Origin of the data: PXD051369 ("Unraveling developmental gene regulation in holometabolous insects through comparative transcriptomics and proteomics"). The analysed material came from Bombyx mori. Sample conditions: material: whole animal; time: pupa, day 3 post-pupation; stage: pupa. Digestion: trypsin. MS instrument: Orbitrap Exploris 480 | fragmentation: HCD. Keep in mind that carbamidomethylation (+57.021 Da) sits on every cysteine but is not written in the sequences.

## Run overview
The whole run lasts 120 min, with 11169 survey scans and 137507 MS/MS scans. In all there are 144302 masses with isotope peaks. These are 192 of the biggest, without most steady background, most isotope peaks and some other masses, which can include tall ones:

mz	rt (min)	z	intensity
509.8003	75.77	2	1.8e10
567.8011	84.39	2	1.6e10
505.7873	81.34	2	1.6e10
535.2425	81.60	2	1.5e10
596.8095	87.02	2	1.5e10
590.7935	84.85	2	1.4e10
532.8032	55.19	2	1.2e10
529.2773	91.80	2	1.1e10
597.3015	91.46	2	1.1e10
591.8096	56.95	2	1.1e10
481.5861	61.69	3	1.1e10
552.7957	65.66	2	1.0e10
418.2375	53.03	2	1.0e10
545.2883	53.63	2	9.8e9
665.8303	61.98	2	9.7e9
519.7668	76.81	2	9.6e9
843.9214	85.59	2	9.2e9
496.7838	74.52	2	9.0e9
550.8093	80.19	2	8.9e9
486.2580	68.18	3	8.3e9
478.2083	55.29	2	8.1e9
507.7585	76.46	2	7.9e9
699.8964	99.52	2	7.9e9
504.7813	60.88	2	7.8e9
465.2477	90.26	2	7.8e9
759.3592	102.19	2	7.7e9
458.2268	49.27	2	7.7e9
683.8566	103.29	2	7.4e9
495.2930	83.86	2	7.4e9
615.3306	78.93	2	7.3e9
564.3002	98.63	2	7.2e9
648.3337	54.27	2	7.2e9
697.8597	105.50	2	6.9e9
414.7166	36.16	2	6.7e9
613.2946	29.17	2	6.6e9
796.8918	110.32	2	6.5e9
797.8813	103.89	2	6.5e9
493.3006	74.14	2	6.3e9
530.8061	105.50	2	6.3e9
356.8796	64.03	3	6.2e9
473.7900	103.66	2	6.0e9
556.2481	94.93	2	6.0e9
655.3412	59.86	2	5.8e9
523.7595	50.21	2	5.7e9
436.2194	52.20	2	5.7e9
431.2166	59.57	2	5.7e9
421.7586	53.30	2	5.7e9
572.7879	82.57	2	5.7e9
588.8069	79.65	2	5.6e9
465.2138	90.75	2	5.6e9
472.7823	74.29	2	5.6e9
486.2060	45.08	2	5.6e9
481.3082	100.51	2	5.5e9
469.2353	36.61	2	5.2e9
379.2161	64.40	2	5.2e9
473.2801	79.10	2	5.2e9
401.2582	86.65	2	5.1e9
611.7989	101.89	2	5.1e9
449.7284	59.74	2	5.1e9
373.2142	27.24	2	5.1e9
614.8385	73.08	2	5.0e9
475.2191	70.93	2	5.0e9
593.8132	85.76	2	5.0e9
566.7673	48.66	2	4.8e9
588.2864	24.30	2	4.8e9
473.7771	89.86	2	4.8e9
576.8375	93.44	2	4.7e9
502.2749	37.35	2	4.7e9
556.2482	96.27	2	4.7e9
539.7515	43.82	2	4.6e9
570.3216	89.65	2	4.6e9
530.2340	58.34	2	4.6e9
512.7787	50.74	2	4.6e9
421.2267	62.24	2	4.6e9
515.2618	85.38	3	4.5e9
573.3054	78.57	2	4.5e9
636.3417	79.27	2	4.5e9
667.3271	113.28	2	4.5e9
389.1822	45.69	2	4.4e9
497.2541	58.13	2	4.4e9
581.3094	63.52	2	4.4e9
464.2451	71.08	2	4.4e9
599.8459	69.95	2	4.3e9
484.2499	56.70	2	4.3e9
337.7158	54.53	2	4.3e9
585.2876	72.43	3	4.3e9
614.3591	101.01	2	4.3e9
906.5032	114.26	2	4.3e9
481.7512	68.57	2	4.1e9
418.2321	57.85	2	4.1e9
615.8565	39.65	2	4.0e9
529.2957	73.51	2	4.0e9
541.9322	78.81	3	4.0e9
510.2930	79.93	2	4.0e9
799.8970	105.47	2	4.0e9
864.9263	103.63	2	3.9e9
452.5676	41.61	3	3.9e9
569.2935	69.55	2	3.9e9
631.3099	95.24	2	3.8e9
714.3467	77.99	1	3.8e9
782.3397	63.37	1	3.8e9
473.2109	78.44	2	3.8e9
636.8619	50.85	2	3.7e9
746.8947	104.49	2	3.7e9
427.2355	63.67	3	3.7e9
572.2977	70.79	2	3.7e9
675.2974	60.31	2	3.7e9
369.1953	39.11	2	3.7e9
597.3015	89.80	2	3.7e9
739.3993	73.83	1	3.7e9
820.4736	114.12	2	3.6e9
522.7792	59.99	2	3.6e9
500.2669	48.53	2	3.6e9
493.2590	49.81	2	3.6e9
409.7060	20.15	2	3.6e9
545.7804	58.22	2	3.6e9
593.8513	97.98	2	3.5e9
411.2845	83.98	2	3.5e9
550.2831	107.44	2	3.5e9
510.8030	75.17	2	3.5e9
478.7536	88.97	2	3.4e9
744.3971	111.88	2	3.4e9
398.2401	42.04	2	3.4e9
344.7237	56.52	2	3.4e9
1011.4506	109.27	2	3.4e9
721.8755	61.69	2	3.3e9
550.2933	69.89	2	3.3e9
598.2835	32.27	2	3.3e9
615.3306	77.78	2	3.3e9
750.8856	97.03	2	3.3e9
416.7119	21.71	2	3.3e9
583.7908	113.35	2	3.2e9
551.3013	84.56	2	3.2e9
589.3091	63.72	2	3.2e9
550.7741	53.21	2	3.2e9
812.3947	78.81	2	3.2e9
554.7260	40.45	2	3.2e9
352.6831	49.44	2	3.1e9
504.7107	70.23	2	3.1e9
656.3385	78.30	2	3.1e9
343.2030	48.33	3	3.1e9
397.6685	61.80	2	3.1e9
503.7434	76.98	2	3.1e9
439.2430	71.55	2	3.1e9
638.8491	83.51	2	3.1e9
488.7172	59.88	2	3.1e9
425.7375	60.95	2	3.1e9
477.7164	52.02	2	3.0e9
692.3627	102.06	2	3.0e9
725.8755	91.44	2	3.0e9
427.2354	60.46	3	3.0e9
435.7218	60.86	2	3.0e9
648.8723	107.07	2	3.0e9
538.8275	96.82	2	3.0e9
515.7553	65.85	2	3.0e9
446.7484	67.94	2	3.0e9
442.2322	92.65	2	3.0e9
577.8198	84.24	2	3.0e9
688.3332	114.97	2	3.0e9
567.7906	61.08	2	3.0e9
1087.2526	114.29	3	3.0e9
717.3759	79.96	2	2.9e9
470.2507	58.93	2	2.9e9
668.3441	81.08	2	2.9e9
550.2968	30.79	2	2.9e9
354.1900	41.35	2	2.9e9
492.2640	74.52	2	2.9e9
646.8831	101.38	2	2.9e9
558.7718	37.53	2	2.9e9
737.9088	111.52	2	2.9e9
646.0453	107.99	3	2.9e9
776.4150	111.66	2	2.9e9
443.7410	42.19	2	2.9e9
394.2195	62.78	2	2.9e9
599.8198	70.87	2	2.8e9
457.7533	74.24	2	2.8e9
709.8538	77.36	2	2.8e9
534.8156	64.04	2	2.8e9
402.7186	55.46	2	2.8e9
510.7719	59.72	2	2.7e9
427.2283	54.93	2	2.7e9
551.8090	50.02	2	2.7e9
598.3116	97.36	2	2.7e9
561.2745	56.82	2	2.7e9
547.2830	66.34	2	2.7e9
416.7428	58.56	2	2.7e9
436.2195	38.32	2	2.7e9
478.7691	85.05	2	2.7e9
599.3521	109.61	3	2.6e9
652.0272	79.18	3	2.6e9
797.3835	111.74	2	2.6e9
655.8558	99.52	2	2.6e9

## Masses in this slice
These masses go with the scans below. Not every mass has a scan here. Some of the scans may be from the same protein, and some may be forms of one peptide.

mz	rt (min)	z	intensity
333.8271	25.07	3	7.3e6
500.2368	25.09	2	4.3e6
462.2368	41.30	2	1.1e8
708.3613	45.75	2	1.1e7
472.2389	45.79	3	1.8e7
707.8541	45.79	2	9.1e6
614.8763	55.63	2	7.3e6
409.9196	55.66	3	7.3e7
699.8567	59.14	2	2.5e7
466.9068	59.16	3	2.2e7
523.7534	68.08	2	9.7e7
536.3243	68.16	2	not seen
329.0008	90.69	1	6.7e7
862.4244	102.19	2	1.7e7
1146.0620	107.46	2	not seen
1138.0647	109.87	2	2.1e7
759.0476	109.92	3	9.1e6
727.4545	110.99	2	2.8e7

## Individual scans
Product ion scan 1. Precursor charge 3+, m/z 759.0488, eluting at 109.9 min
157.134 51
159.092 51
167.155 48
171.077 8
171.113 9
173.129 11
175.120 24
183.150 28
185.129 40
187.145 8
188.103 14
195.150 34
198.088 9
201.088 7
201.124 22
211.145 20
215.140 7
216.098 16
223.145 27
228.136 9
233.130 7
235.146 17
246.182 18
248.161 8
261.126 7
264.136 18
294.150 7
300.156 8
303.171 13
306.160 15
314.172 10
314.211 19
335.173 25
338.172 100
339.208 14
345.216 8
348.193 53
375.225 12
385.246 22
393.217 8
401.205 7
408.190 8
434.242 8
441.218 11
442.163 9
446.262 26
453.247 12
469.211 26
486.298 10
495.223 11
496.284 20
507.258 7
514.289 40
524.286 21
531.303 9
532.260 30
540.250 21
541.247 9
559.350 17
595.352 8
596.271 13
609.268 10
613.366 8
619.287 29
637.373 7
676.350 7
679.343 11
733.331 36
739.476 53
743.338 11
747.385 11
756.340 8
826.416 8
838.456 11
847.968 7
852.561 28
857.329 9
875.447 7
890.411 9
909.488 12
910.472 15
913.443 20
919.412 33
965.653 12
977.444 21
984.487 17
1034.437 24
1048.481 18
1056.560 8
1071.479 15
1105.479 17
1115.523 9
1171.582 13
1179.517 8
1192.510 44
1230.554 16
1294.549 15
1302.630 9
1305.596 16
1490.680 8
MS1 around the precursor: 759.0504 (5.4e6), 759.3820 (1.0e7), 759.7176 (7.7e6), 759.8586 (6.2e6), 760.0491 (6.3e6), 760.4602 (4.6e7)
Top candidate: AIYVPLQNALSADWNSPEMR
ID confidence: very high, 99%
Protein: SUMO-1 activating enzyme (733026, Q1HPK7)
Interpreted peaks: 157.134 [a2], 159.092 [imm. W], 175.120 [y1], 185.129 [b2], 306.160 [y2], 348.193 [b3], 453.247 [int(PLQN)], 524.286 [int(PLQNA)], 532.260 [y4], 619.287 [y5], 637.373 [int(PLQNAL)], 733.331 [y6], 919.412 [y7], 1034.437 [y8], 1105.479 [y9], 1192.510 [y10], 1305.596 [y11], 1490.680 [y13]

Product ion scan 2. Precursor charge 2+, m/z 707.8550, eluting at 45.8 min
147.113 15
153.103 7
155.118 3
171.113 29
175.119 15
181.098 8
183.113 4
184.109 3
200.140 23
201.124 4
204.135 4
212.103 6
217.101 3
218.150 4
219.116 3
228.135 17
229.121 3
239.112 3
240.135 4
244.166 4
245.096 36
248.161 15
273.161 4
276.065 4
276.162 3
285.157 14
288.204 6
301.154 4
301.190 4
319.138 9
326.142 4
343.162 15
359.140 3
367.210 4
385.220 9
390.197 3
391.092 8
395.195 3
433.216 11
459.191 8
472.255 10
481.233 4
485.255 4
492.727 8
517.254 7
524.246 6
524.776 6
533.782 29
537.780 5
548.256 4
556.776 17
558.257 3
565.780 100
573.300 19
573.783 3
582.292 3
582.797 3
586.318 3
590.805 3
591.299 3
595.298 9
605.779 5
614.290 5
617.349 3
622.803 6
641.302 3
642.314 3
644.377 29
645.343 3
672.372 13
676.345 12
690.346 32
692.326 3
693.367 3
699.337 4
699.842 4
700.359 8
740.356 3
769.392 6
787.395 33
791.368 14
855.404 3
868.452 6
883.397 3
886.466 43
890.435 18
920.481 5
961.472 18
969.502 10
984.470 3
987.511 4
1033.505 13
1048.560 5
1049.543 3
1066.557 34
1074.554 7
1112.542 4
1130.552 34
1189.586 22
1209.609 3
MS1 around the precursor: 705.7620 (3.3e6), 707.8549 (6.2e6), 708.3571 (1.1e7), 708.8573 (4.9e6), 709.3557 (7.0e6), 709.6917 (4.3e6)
Top candidate: GLNPM[Oxidation]VDVTSHTK
ID confidence: very high, 99%
Protein: SUMO-1 activating enzyme (733026, Q1HPK7)
Interpreted peaks: 147.113 [y1], 153.103 [b2-H2O], 171.113 [b2], 183.113 [int(VT-H2O)], 184.109 [int(NP-CO)], 200.140 [int(LN-CO)], 201.124 [int(VT)], 212.103 [int(NP)], 217.101 [int(PM[Oxidation]-CO)], 228.135 [int(LN)], 239.112 [int(HT)], 245.096 [int(PM[Oxidation])], 248.161 [y2], 285.157 [b3], 359.140 [int(NPM[Oxidation])], 367.210 [y3-H2O], 385.220 [y3], 459.191 [int(PM[Oxidation]VD)], 472.255 [y4], 485.255 [y9-CH4SO++], 517.254 [y9++], 533.782 [y10-CH4SO++], 556.776 [y10-H2O++], 558.257 [int(PM[Oxidation]VDV)], 565.780 [y10++], 573.300 [y5], 590.805 [y11-CH4SO++], 614.290 [y11-NH3++], 622.803 [y11++], 672.372 [y6], 699.337 [prec-NH3++], 699.842 [prec-NH3++ isotope], 769.392 [y7-H2O], 787.395 [y7], 868.452 [y8-H2O], 886.466 [y8], 969.502 [y9-CH4SO], 1033.505 [y9], 1066.557 [y10-CH4SO], 1112.542 [y10-H2O], 1130.552 [y10]

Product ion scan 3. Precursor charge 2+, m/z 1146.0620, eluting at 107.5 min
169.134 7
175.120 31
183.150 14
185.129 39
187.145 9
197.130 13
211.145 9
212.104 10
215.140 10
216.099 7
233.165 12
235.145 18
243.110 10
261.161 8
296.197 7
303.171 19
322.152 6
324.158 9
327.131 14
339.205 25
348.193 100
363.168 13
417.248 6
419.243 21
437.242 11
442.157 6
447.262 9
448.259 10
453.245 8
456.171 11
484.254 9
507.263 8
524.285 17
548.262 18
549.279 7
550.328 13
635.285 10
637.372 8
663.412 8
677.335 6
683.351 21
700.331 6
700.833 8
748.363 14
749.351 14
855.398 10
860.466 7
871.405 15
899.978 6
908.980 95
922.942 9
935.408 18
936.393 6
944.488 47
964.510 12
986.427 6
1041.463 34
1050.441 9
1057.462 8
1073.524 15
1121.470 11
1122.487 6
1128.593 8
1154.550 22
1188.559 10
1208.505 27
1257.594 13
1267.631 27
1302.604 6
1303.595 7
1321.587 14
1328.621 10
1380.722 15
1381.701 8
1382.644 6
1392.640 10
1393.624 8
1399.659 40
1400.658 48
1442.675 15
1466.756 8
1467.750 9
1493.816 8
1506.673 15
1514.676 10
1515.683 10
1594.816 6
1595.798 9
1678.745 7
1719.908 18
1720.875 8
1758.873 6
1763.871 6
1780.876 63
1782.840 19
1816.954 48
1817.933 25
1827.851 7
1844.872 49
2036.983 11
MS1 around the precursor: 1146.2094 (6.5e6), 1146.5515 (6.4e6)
Relative to scan 1, the neutral mass is about 15.98 Da heavier. Shared peaks include that scan's b2, b3 and y1. Moved by the same mass: that scan's y2 to 322.152, y5 to 635.285, y7 to 935.408, y8 to 1050.441, y9 to 1121.470.
Top candidate: AIYVPLQNALSADWNSPEM[Oxidation]R
ID confidence: very high, 99%
Protein: SUMO-1 activating enzyme (733026, Q1HPK7)
Interpreted peaks: 175.120 [y1], 185.129 [b2], 322.152 [y2], 339.205 [int(PLQ)], 348.193 [b3], 447.262 [b4], 453.245 [int(PLQN)], 484.254 [y4-CH4SO], 524.285 [int(PLQNA)], 635.285 [y5], 637.372 [int(PLQNAL)], 871.405 [y7-CH4SO], 922.942 [y16++], 935.408 [y7], 1050.441 [y8], 1121.470 [y9], 1208.505 [y10], 1257.594 [y11-CH4SO], 1321.587 [y11], 1328.621 [y12-CH4SO], 1392.640 [y12], 1442.675 [y13-CH4SO], 1506.673 [y13], 1780.876 [y16-CH4SO], 1827.851 [y16-NH3], 1844.872 [y16]

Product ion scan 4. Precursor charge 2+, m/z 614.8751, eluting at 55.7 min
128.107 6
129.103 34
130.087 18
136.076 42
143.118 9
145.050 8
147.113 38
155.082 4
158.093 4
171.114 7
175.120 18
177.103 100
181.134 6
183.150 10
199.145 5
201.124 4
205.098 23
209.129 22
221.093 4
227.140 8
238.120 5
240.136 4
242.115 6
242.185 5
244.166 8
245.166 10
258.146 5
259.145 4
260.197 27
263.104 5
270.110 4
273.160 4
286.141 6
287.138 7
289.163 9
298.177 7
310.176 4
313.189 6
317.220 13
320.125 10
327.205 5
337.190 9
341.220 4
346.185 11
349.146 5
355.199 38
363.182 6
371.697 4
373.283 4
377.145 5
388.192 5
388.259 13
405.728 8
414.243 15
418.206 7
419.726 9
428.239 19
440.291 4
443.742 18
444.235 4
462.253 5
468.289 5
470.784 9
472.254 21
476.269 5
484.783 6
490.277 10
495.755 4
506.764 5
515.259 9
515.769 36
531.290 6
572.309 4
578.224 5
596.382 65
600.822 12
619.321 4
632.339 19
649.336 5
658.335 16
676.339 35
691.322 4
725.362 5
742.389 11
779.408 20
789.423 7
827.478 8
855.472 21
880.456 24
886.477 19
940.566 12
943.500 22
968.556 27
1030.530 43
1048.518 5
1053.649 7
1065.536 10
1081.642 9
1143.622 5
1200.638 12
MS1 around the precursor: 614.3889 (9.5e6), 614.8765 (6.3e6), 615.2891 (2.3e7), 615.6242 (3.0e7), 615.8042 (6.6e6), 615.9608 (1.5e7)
Top candidate: RKDDINLLLK picked at isotope +1
ID confidence: very high, 98%
Protein: SUMO-1 activating enzyme (733026, Q1HPK7)
Interpreted peaks: 129.103 [y1-H2O], 130.087 [y1-NH3], 147.113 [y1], 242.185 [y2-H2O], 260.197 [y2], 363.182 [b6-NH3++], 371.697 [b6++], 373.283 [y3], 419.726 [b7-NH3++], 428.239 [b7++], 476.269 [b8-NH3++], 484.783 [b8++], 515.259 [b4], 725.362 [b6-NH3], 742.389 [b6], 827.478 [a7], 855.472 [b7], 940.566 [a8], 968.556 [b8], 1053.649 [a9], 1081.642 [b9]

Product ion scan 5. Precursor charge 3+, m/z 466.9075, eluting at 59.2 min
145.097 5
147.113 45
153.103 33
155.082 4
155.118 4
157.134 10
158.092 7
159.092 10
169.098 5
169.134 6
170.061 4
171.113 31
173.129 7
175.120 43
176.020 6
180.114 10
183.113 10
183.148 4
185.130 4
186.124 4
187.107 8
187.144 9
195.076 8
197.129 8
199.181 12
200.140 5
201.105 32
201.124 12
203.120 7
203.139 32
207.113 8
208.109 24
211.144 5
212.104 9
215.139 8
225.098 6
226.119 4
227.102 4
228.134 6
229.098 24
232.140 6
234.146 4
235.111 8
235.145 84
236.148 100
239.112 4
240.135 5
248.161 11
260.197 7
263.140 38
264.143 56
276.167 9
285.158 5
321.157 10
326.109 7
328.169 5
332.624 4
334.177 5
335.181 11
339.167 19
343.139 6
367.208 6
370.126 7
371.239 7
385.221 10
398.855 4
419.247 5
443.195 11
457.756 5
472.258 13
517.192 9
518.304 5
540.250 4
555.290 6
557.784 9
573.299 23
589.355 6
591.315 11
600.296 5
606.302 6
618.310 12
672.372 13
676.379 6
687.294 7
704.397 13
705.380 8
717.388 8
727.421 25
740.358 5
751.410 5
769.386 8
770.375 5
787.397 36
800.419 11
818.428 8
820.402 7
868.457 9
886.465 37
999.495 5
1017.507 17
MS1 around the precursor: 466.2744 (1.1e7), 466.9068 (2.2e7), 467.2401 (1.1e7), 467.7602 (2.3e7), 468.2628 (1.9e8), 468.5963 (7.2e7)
Against scan 2, this peptide measures about 15.99 Da lighter. Shared peaks include that scan's b3, y1, y2, y3, y5, y6, y7 and y8. Moved by the same mass, divided by the ion's charge: scan 2's y9 to 1017.507, y10++ to 557.784.
Top candidate: GLNPMVDVTSHTK
ID confidence: very high, 99%
Protein: SUMO-1 activating enzyme (733026, Q1HPK7)
Interpreted peaks: 147.113 [y1], 153.103 [b2-H2O], 171.113 [b2], 248.161 [y2], 285.158 [b3], 328.169 [int(PMV)], 367.208 [y3-H2O], 385.221 [y3], 443.195 [int(PMVD)], 555.290 [y5-H2O], 557.784 [y10++], 573.299 [y5], 672.372 [y6], 769.386 [y7-H2O], 770.375 [y7-NH3], 787.397 [y7], 868.457 [y8-H2O], 886.465 [y8], 999.495 [y9-H2O], 1017.507 [y9]

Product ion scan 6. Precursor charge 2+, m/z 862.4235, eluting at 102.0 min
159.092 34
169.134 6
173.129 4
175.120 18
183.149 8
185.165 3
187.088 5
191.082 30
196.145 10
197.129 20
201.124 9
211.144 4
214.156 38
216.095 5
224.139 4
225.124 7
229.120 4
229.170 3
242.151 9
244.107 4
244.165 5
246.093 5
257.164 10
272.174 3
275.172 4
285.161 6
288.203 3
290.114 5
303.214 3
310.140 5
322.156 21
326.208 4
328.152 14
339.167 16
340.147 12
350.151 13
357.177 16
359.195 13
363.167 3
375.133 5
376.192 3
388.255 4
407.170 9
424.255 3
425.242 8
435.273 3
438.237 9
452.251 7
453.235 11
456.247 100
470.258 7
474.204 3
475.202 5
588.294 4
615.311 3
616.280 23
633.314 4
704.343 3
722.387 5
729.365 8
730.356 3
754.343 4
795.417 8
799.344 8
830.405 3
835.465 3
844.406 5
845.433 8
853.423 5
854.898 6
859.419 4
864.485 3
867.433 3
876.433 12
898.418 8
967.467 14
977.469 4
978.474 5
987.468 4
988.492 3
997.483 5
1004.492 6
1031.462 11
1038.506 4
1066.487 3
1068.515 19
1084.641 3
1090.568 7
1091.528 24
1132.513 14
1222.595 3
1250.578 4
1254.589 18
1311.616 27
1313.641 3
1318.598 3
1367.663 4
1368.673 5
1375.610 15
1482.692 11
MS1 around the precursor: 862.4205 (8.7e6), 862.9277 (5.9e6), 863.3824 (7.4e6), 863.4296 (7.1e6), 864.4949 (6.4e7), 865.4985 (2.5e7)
Top candidate: QIDLYSQFLCPPDK
ID confidence: very high, 99%
Protein: SUMO-1 activating enzyme (733026, Q1HPK7)
Interpreted peaks: 201.124 [int(ID-CO)], 214.156 [a2], 224.139 [b2-H2O], 225.124 [b2-NH3], 229.120 [int(ID)], 242.151 [b2], 310.140 [int(PPD)], 339.167 [b3-H2O], 340.147 [b3-NH3], 357.177 [b3], 359.195 [y3], 363.167 [int(SQF)], 438.237 [y4-H2O], 452.251 [b4-H2O], 453.235 [b4-NH3], 456.247 [y4], 470.258 [b4], 615.311 [b5-H2O], 616.280 [y5], 729.365 [y6], 830.405 [b7-H2O], 853.423 [prec-H2O++], 876.433 [y7], 977.469 [b8-H2O], 978.474 [b8-H2O isotope], 987.468 [y8-NH3], 1004.492 [y8], 1090.568 [b9-H2O], 1091.528 [y9], 1250.578 [b10-H2O], 1254.589 [y10], 1367.663 [y11], 1368.673 [y11 isotope], 1482.692 [y12]

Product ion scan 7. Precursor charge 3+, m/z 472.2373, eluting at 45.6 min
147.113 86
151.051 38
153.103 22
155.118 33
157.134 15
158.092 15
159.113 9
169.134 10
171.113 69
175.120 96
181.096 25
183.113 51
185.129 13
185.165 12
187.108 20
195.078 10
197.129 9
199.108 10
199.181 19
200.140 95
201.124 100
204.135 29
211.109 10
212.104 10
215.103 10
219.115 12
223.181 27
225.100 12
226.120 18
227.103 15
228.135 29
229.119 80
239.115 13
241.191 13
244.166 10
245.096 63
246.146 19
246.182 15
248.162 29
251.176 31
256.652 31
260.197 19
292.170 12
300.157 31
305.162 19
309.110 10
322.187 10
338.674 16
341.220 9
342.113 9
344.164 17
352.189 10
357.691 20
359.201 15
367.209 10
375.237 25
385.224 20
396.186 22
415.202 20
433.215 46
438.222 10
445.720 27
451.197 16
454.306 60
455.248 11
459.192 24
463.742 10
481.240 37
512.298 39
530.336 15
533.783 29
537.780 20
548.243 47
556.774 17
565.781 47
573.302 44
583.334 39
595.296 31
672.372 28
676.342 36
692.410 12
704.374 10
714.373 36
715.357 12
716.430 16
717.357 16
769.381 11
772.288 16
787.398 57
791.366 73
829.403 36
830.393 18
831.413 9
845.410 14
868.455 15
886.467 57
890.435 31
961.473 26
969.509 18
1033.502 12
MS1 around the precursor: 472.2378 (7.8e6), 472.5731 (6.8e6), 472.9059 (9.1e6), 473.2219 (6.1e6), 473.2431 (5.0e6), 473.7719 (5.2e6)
Same neutral mass as scan 2, at another charge and at about the same time. Recurring here: that scan's y2, y3, y5, y6, y7, y8, y9 and y10++.
Top candidate: GLNPM[Oxidation]VDVTSHTK
ID confidence: very high, 99%
Protein: SUMO-1 activating enzyme (733026, Q1HPK7)
Interpreted peaks: 147.113 [y1], 153.103 [b2-H2O], 171.113 [b2], 248.162 [y2], 367.209 [y3-H2O], 385.224 [y3], 533.783 [y10-CH4SO++], 556.774 [y10-H2O++], 565.781 [y10++], 573.302 [y5], 672.372 [y6], 769.381 [y7-H2O], 787.398 [y7], 868.455 [y8-H2O], 886.467 [y8], 969.509 [y9-CH4SO], 1033.502 [y9]

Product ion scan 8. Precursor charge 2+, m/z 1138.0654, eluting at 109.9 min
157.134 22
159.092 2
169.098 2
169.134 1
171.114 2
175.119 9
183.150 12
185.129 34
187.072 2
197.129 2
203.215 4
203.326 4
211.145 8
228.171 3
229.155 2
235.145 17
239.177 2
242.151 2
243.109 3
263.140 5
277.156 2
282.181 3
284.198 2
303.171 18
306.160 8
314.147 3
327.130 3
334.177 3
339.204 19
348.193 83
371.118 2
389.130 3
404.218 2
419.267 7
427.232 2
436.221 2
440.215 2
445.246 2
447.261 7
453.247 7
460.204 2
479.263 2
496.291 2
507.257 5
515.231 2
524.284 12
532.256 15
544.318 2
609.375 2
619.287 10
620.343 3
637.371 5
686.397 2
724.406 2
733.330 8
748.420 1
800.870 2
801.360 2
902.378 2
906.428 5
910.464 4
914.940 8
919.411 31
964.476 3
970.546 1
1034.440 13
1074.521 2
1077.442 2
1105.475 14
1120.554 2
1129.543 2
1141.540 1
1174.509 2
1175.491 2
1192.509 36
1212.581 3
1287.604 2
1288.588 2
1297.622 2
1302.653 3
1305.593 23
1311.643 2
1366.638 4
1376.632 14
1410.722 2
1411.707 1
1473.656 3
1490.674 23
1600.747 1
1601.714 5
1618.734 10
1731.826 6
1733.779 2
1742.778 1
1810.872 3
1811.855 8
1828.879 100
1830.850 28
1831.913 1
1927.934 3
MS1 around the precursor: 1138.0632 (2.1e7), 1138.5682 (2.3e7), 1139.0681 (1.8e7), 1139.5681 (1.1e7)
Same neutral mass as scan 1, in a different charge state and at about the same time. The peaks in common include scan 1's y5, y6, y7, y8, y9, y10, y11 and y13.
Top candidate: AIYVPLQNALSADWNSPEMR
ID confidence: very high, 99%
Protein: SUMO-1 activating enzyme (733026, Q1HPK7)
Interpreted peaks: 157.134 [a2], 159.092 [imm. W], 169.134 [int(VP-CO)], 175.119 [y1], 183.150 [int(PL-CO)], 185.129 [b2], 187.072 [int(AD)], 197.129 [int(VP)], 211.145 [int(PL)], 235.145 [int(YV-CO)], 242.151 [int(LQ)], 243.109 [int(QN)], 263.140 [int(YV)], 277.156 [int(IY)], 306.160 [y2], 314.147 [int(QNA)], 339.204 [int(PLQ)], 348.193 [b3], 419.267 [a4], 427.232 [int(LQNA)], 447.261 [b4], 453.247 [int(PLQN)], 515.231 [y4-NH3], 524.284 [int(PLQNA)], 532.256 [y4], 544.318 [b5], 619.287 [y5], 637.371 [int(PLQNAL)], 733.330 [y6], 800.870 [y14-H2O++], 801.360 [y14-NH3++], 902.378 [y7-NH3], 906.428 [y16-NH3++], 914.940 [y16++], 919.411 [y7], 964.476 [y17++], 970.546 [b9], 1034.440 [y8], 1105.475 [y9], 1129.543 [prec-NH3++], 1175.491 [y10-NH3], 1192.509 [y10], 1305.593 [y11], 1376.632 [y12], 1473.656 [y13-NH3], 1490.674 [y13], 1601.714 [y14-NH3], 1618.734 [y14], 1731.826 [y15], 1810.872 [y16-H2O], 1811.855 [y16-NH3], 1828.879 [y16], 1927.934 [y17]

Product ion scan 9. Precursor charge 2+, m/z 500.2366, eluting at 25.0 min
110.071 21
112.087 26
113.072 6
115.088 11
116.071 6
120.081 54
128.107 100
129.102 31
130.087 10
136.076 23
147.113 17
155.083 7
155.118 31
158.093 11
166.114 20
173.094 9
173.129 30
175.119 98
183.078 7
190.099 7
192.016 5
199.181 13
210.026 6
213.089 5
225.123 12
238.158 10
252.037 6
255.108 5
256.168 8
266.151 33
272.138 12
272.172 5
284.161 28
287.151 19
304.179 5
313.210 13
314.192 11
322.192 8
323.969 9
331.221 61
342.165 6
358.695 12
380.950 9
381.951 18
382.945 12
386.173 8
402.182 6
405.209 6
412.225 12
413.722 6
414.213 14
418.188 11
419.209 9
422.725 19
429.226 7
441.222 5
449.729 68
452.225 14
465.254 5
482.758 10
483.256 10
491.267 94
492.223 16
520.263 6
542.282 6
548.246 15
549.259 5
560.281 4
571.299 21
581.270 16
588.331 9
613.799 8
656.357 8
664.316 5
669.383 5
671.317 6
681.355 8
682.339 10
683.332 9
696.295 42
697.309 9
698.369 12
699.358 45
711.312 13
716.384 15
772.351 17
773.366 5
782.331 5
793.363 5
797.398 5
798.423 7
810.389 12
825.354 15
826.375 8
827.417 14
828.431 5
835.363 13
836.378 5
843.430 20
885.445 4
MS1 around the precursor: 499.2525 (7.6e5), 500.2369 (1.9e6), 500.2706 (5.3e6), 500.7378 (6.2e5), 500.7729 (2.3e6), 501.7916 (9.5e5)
Top candidate: FRDEYNR
ID confidence: very high, 99%
Protein: SUMO-1 activating enzyme (733026, Q1HPK7)
Interpreted peaks: 112.087 [imm. R-NH3], 120.081 [imm. F], 136.076 [imm. Y], 158.093 [y1-NH3], 175.119 [y1], 272.138 [y2-NH3], 287.151 [b2-NH3], 304.179 [b2], 402.182 [b3-NH3], 418.188 [y6-NH3++], 419.209 [b3], 452.225 [y3], 548.246 [b4], 581.270 [y4], 696.295 [y5], 711.312 [b5], 825.354 [b6], 835.363 [y6-NH3]

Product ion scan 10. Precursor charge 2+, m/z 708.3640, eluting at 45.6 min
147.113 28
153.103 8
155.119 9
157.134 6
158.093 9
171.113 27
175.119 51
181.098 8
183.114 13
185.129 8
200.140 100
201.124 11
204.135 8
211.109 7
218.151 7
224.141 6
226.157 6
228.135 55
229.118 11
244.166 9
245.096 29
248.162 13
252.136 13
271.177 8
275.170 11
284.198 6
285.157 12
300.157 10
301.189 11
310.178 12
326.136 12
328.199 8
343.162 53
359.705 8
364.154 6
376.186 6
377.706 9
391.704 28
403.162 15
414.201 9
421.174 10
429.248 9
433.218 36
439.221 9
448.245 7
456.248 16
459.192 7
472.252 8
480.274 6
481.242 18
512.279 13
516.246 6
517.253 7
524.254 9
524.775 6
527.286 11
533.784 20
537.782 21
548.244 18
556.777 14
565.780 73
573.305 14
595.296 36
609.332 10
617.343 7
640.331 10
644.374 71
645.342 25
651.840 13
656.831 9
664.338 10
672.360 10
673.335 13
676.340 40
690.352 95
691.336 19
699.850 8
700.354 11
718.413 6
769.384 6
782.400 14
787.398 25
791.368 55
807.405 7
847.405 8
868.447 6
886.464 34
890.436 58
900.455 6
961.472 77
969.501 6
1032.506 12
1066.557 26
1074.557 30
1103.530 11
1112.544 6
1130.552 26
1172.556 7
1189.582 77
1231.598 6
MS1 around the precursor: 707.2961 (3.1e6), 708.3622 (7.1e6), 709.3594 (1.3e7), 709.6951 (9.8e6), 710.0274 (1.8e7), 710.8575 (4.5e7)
Top candidate: GLNPM[Oxidation]VDVTSHTK picked at isotope +1
ID confidence: high, 90%
Protein: SUMO-1 activating enzyme (733026, Q1HPK7)
Interpreted peaks: 147.113 [y1], 153.103 [b2-H2O], 171.113 [b2], 248.162 [y2], 285.157 [b3], 472.252 [y4], 517.253 [y9++], 533.784 [y10-CH4SO++], 556.777 [y10-H2O++], 565.780 [y10++], 573.305 [y5], 769.384 [y7-H2O], 787.398 [y7], 868.447 [y8-H2O], 886.464 [y8], 969.501 [y9-CH4SO], 1066.557 [y10-CH4SO], 1112.544 [y10-H2O], 1130.552 [y10]

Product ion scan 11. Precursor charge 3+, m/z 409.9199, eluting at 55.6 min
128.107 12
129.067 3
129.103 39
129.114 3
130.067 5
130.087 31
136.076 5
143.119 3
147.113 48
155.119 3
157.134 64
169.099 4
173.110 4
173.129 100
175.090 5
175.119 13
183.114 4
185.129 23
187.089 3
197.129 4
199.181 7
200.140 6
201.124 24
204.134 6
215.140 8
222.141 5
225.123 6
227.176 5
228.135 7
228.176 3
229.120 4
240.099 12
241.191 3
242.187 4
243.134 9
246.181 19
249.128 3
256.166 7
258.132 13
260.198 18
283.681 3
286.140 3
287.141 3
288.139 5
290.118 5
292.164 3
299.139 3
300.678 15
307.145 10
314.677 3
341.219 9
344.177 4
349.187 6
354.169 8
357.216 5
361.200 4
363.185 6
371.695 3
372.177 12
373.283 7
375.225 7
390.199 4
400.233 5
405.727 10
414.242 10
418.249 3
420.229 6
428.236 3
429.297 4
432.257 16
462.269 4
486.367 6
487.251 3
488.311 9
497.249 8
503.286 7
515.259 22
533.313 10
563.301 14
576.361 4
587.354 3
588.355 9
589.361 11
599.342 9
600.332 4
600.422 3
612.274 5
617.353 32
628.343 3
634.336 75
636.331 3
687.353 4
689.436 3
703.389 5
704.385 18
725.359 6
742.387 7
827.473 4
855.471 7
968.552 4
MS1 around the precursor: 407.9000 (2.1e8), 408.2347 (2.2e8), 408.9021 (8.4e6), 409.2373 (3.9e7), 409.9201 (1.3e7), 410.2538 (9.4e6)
Top candidate: RKDDINLLLK
ID confidence: very high, 99%
Protein: SUMO-1 activating enzyme (733026, Q1HPK7)
Interpreted peaks: 129.103 [y1-H2O], 129.114 [a1], 130.087 [y1-NH3], 147.113 [y1], 242.187 [y2-H2O], 249.128 [b4-H2O++], 258.132 [b4++], 260.198 [y2], 314.677 [b5++], 341.219 [int(INL)], 363.185 [b6-NH3++], 371.695 [b6++], 373.283 [y3], 400.233 [b3], 428.236 [b7++], 486.367 [y4], 497.249 [b4-H2O], 515.259 [b4], 628.343 [b5], 725.359 [b6-NH3], 742.387 [b6], 827.473 [a7], 855.471 [b7], 968.552 [b8]

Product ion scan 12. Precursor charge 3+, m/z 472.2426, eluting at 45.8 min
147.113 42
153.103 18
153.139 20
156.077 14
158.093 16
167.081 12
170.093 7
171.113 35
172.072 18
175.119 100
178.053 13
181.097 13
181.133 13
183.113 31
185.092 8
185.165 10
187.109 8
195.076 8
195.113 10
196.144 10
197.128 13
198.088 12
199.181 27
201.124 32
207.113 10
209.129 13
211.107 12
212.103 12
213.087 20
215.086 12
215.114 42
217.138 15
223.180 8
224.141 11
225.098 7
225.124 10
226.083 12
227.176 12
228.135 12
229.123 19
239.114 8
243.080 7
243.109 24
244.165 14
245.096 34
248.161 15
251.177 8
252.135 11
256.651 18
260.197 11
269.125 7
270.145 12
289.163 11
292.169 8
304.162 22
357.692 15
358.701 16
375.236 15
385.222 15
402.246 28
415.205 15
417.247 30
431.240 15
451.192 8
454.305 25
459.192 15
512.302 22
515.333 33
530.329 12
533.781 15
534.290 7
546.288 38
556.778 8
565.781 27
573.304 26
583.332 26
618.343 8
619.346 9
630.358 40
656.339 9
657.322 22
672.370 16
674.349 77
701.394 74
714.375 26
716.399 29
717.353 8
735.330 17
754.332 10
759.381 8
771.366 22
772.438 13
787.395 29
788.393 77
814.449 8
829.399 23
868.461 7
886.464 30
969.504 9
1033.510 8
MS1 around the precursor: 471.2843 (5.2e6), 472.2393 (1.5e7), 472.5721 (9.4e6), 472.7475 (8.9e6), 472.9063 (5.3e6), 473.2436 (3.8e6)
Same neutral mass as scan 2, in a different charge state and at about the same time. Recurring here: that scan's y2, y3, y5, y6, y7, y8, y9 and y10++.
Top candidate: GLNPM[Oxidation]VDVTSHTK
ID confidence: high, 90%
Protein: SUMO-1 activating enzyme (733026, Q1HPK7)
Interpreted peaks: 147.113 [y1], 153.103 [b2-H2O], 171.113 [b2], 248.161 [y2], 385.222 [y3], 533.781 [y10-CH4SO++], 556.778 [y10-H2O++], 565.781 [y10++], 573.304 [y5], 672.370 [y6], 787.395 [y7], 868.461 [y8-H2O], 886.464 [y8], 969.504 [y9-CH4SO], 1033.510 [y9]

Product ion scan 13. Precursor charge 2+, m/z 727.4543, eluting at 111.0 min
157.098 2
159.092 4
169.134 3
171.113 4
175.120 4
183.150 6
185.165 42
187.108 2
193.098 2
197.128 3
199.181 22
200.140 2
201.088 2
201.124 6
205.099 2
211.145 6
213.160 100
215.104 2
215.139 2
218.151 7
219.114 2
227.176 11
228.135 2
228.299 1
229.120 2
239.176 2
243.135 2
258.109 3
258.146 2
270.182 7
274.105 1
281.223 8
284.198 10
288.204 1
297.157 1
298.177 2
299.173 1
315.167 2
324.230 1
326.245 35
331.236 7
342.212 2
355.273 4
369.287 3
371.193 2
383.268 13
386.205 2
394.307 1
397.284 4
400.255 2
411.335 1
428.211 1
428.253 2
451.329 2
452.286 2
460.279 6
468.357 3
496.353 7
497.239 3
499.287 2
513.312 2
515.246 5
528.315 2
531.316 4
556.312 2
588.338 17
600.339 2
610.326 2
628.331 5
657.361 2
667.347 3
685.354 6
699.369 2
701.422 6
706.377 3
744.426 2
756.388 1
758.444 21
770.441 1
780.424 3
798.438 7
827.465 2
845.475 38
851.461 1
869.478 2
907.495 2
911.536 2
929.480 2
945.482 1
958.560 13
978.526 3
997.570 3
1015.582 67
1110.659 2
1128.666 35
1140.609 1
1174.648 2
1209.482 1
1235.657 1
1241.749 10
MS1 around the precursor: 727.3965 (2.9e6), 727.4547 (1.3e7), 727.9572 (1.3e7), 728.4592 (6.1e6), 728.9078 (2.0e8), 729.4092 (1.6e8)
Top candidate: VLIIGLSGLGAEIAK
ID confidence: very high, 99%
Protein: SUMO-1 activating enzyme (733026, Q1HPK7)
Interpreted peaks: 171.113 [int(IG)], 185.165 [a2], 199.181 [int(LI-CO)], 200.140 [y2-H2O], 201.088 [int(AE)], 201.124 [y2-NH3], 213.160 [b2], 215.139 [int(EI-CO)], 218.151 [y2], 227.176 [int(LI)], 228.135 [int(GLG)], 243.135 [int(EI)], 258.109 [int(GAE)], 258.146 [int(GLS)], 284.198 [int(IIG)], 299.173 [int(GLGA)], 315.167 [int(GLSG)], 326.245 [b3], 331.236 [y3], 342.212 [y7-H2O++], 371.193 [int(LGAE)], 397.284 [int(LIIG)], 460.279 [y4], 468.357 [a5], 496.353 [b5], 499.287 [y11-H2O++], 531.316 [y5], 588.338 [y6], 701.422 [y7], 758.444 [y8], 827.465 [y9-H2O], 845.475 [y9], 958.560 [y10], 997.570 [y11-H2O], 1015.582 [y11], 1110.659 [y12-H2O], 1128.666 [y12], 1241.749 [y13]

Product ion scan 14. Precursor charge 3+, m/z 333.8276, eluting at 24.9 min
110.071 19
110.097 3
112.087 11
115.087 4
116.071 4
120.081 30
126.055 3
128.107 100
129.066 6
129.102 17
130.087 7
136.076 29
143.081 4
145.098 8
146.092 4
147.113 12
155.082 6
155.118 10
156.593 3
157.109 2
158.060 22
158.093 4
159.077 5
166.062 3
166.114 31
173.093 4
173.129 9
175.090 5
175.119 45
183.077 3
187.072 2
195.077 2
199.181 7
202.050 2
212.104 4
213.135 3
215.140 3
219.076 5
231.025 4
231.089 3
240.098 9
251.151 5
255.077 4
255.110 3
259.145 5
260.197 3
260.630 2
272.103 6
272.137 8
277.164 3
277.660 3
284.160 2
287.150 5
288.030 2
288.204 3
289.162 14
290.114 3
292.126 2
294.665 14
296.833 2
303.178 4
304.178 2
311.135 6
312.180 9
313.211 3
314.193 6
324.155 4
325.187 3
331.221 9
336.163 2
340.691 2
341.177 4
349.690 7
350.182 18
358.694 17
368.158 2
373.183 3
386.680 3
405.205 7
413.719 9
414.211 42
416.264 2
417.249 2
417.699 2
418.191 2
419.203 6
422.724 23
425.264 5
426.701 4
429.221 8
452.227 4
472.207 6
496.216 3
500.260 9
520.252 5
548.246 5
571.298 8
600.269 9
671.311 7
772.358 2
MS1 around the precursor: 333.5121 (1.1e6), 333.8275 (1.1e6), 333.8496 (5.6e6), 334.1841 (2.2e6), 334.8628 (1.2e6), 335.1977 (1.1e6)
The same neutral mass as scan 9, in a different charge state and at about the same time. The peaks in common include scan 9's b2, b3, b4, y1 and y3.
Top candidate: FRDEYNR
ID confidence: very high, 99%
Protein: SUMO-1 activating enzyme (733026, Q1HPK7)
Interpreted peaks: 112.087 [imm. R-NH3], 120.081 [imm. F], 136.076 [imm. Y], 157.109 [y1-H2O], 158.093 [y1-NH3], 175.119 [y1], 272.137 [y2-NH3], 287.150 [b2-NH3], 289.162 [y2], 304.178 [b2], 417.699 [y6-H2O++], 418.191 [y6-NH3++], 419.203 [b3], 426.701 [y6++], 452.227 [y3], 520.252 [a4], 548.246 [b4]

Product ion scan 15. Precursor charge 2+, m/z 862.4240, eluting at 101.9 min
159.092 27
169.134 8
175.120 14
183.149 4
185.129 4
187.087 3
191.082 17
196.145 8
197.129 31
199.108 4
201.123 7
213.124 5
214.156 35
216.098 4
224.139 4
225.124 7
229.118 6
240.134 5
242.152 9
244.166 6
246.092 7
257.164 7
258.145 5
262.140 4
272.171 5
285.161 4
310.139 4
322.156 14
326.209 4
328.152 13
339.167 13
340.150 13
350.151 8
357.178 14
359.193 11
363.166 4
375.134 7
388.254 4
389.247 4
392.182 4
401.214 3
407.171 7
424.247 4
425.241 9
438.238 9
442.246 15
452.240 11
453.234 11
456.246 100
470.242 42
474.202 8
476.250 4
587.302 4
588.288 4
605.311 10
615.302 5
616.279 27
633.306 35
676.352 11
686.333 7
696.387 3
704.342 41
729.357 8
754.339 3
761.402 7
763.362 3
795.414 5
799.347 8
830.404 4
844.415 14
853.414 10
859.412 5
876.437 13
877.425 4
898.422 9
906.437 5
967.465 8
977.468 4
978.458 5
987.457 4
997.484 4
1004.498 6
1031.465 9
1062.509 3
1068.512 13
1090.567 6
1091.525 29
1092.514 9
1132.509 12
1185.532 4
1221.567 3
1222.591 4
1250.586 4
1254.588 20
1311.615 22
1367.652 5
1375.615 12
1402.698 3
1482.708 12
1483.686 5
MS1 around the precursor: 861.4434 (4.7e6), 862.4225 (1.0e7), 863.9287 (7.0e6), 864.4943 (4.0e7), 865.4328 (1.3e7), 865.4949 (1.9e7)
Same precursor as scan 6 and at about the same time. Recurring here: that scan's y5, y6, y7, y8, y9, y10, y11 and y12.
Top candidate: QIDLYSQFLCPPDK
ID confidence: very high, 99%
Protein: SUMO-1 activating enzyme (733026, Q1HPK7)
Interpreted peaks: 214.156 [a2], 224.139 [b2-H2O], 225.124 [b2-NH3], 242.152 [b2], 262.140 [y2], 310.139 [int(PPD)], 339.167 [b3-H2O], 340.150 [b3-NH3], 357.178 [b3], 359.193 [y3], 363.166 [int(SQF)], 392.182 [int(DLY)], 438.238 [y4-H2O], 453.234 [b4-NH3], 456.246 [y4], 476.250 [int(SQFL)], 615.302 [b5-H2O], 616.279 [y5], 729.357 [y6], 830.404 [b7-H2O], 853.414 [prec-H2O++], 859.412 [y7-NH3], 876.437 [y7], 977.468 [b8-H2O], 978.458 [b8-NH3], 987.457 [y8-NH3], 1004.498 [y8], 1090.567 [b9-H2O], 1091.525 [y9], 1250.586 [b10-H2O], 1254.588 [y10], 1367.652 [y11], 1482.708 [y12]

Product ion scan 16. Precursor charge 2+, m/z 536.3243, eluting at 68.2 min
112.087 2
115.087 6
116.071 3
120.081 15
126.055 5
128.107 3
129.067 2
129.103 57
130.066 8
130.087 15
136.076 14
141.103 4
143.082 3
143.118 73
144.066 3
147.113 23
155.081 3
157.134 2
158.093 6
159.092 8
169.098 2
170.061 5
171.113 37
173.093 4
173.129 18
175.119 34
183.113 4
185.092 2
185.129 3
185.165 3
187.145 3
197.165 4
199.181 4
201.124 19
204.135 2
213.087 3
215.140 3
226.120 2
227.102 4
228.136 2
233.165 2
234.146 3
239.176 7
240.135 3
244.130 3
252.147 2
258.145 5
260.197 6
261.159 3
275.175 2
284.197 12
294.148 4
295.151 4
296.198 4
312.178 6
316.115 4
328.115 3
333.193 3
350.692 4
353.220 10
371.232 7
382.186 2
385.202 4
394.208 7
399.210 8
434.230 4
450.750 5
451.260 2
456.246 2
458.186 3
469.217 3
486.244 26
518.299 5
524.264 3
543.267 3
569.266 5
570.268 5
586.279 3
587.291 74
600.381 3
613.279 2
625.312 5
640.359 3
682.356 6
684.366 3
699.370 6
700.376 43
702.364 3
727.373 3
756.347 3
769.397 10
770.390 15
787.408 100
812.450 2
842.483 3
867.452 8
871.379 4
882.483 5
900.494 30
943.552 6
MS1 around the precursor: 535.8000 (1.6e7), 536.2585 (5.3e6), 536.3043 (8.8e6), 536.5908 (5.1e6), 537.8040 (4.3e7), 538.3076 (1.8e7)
Compared with scan 11, this peptide measures about 156.10 Da lighter. Recurring here: that scan's y1 and y2. Moved by the same mass: that scan's b3 to 244.130 (b2 here), b6 to 586.279 (b5 here), b7 to 699.370 (b6 here), b8 to 812.450 (b7 here).
Top candidate: KDDINLLLK
ID confidence: moderate, 80%
Protein: SUMO-1 activating enzyme (733026, Q1HPK7), if the peptide is right
Interpreted peaks: 129.103 [y1-H2O], 130.087 [y1-NH3], 147.113 [y1], 226.120 [b2-H2O], 227.102 [b2-NH3], 244.130 [b2], 260.197 [y2], 569.266 [b5-NH3], 586.279 [b5], 699.370 [b6], 812.450 [b7], 943.552 [y8]

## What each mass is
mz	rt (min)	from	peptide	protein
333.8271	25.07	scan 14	FRDEYNR	SUMO-1 activating enzyme (Q1HPK7)
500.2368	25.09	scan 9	FRDEYNR	SUMO-1 activating enzyme (Q1HPK7)
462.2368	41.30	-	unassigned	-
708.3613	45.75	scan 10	GLNPM[Oxidation]VDVTSHTK picked at isotope +1	SUMO-1 activating enzyme (Q1HPK7)
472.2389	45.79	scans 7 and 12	GLNPM[Oxidation]VDVTSHTK	SUMO-1 activating enzyme (Q1HPK7)
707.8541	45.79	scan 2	GLNPM[Oxidation]VDVTSHTK	SUMO-1 activating enzyme (Q1HPK7)
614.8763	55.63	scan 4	RKDDINLLLK picked at isotope +1	SUMO-1 activating enzyme (Q1HPK7)
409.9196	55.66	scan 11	RKDDINLLLK	SUMO-1 activating enzyme (Q1HPK7)
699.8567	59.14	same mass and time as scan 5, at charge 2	GLNPMVDVTSHTK	SUMO-1 activating enzyme (Q1HPK7)
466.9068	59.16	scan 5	GLNPMVDVTSHTK	SUMO-1 activating enzyme (Q1HPK7)
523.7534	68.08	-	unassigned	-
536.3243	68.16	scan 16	KDDINLLLK (uncertain)	SUMO-1 activating enzyme (Q1HPK7), if the peptide is right
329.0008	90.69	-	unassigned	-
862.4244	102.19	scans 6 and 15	QIDLYSQFLCPPDK	SUMO-1 activating enzyme (Q1HPK7)
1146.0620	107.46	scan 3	AIYVPLQNALSADWNSPEM[Oxidation]R	SUMO-1 activating enzyme (Q1HPK7)
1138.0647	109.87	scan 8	AIYVPLQNALSADWNSPEMR	SUMO-1 activating enzyme (Q1HPK7)
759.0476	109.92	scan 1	AIYVPLQNALSADWNSPEMR	SUMO-1 activating enzyme (Q1HPK7)
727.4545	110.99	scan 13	VLIIGLSGLGAEIAK	SUMO-1 activating enzyme (Q1HPK7)

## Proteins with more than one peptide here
- Scans 1, 2, 3, 4, 5, 6, 7, 8, 9, 10, 11, 12, 13, 14 and 15: 6 peptides of SUMO-1 activating enzyme (733026, Q1HPK7). These scans cover residues 37-51, 71-84, 99-111, 205-224, 243-249 and 256-265 of its 339 residues. Scan 16 may belong here too.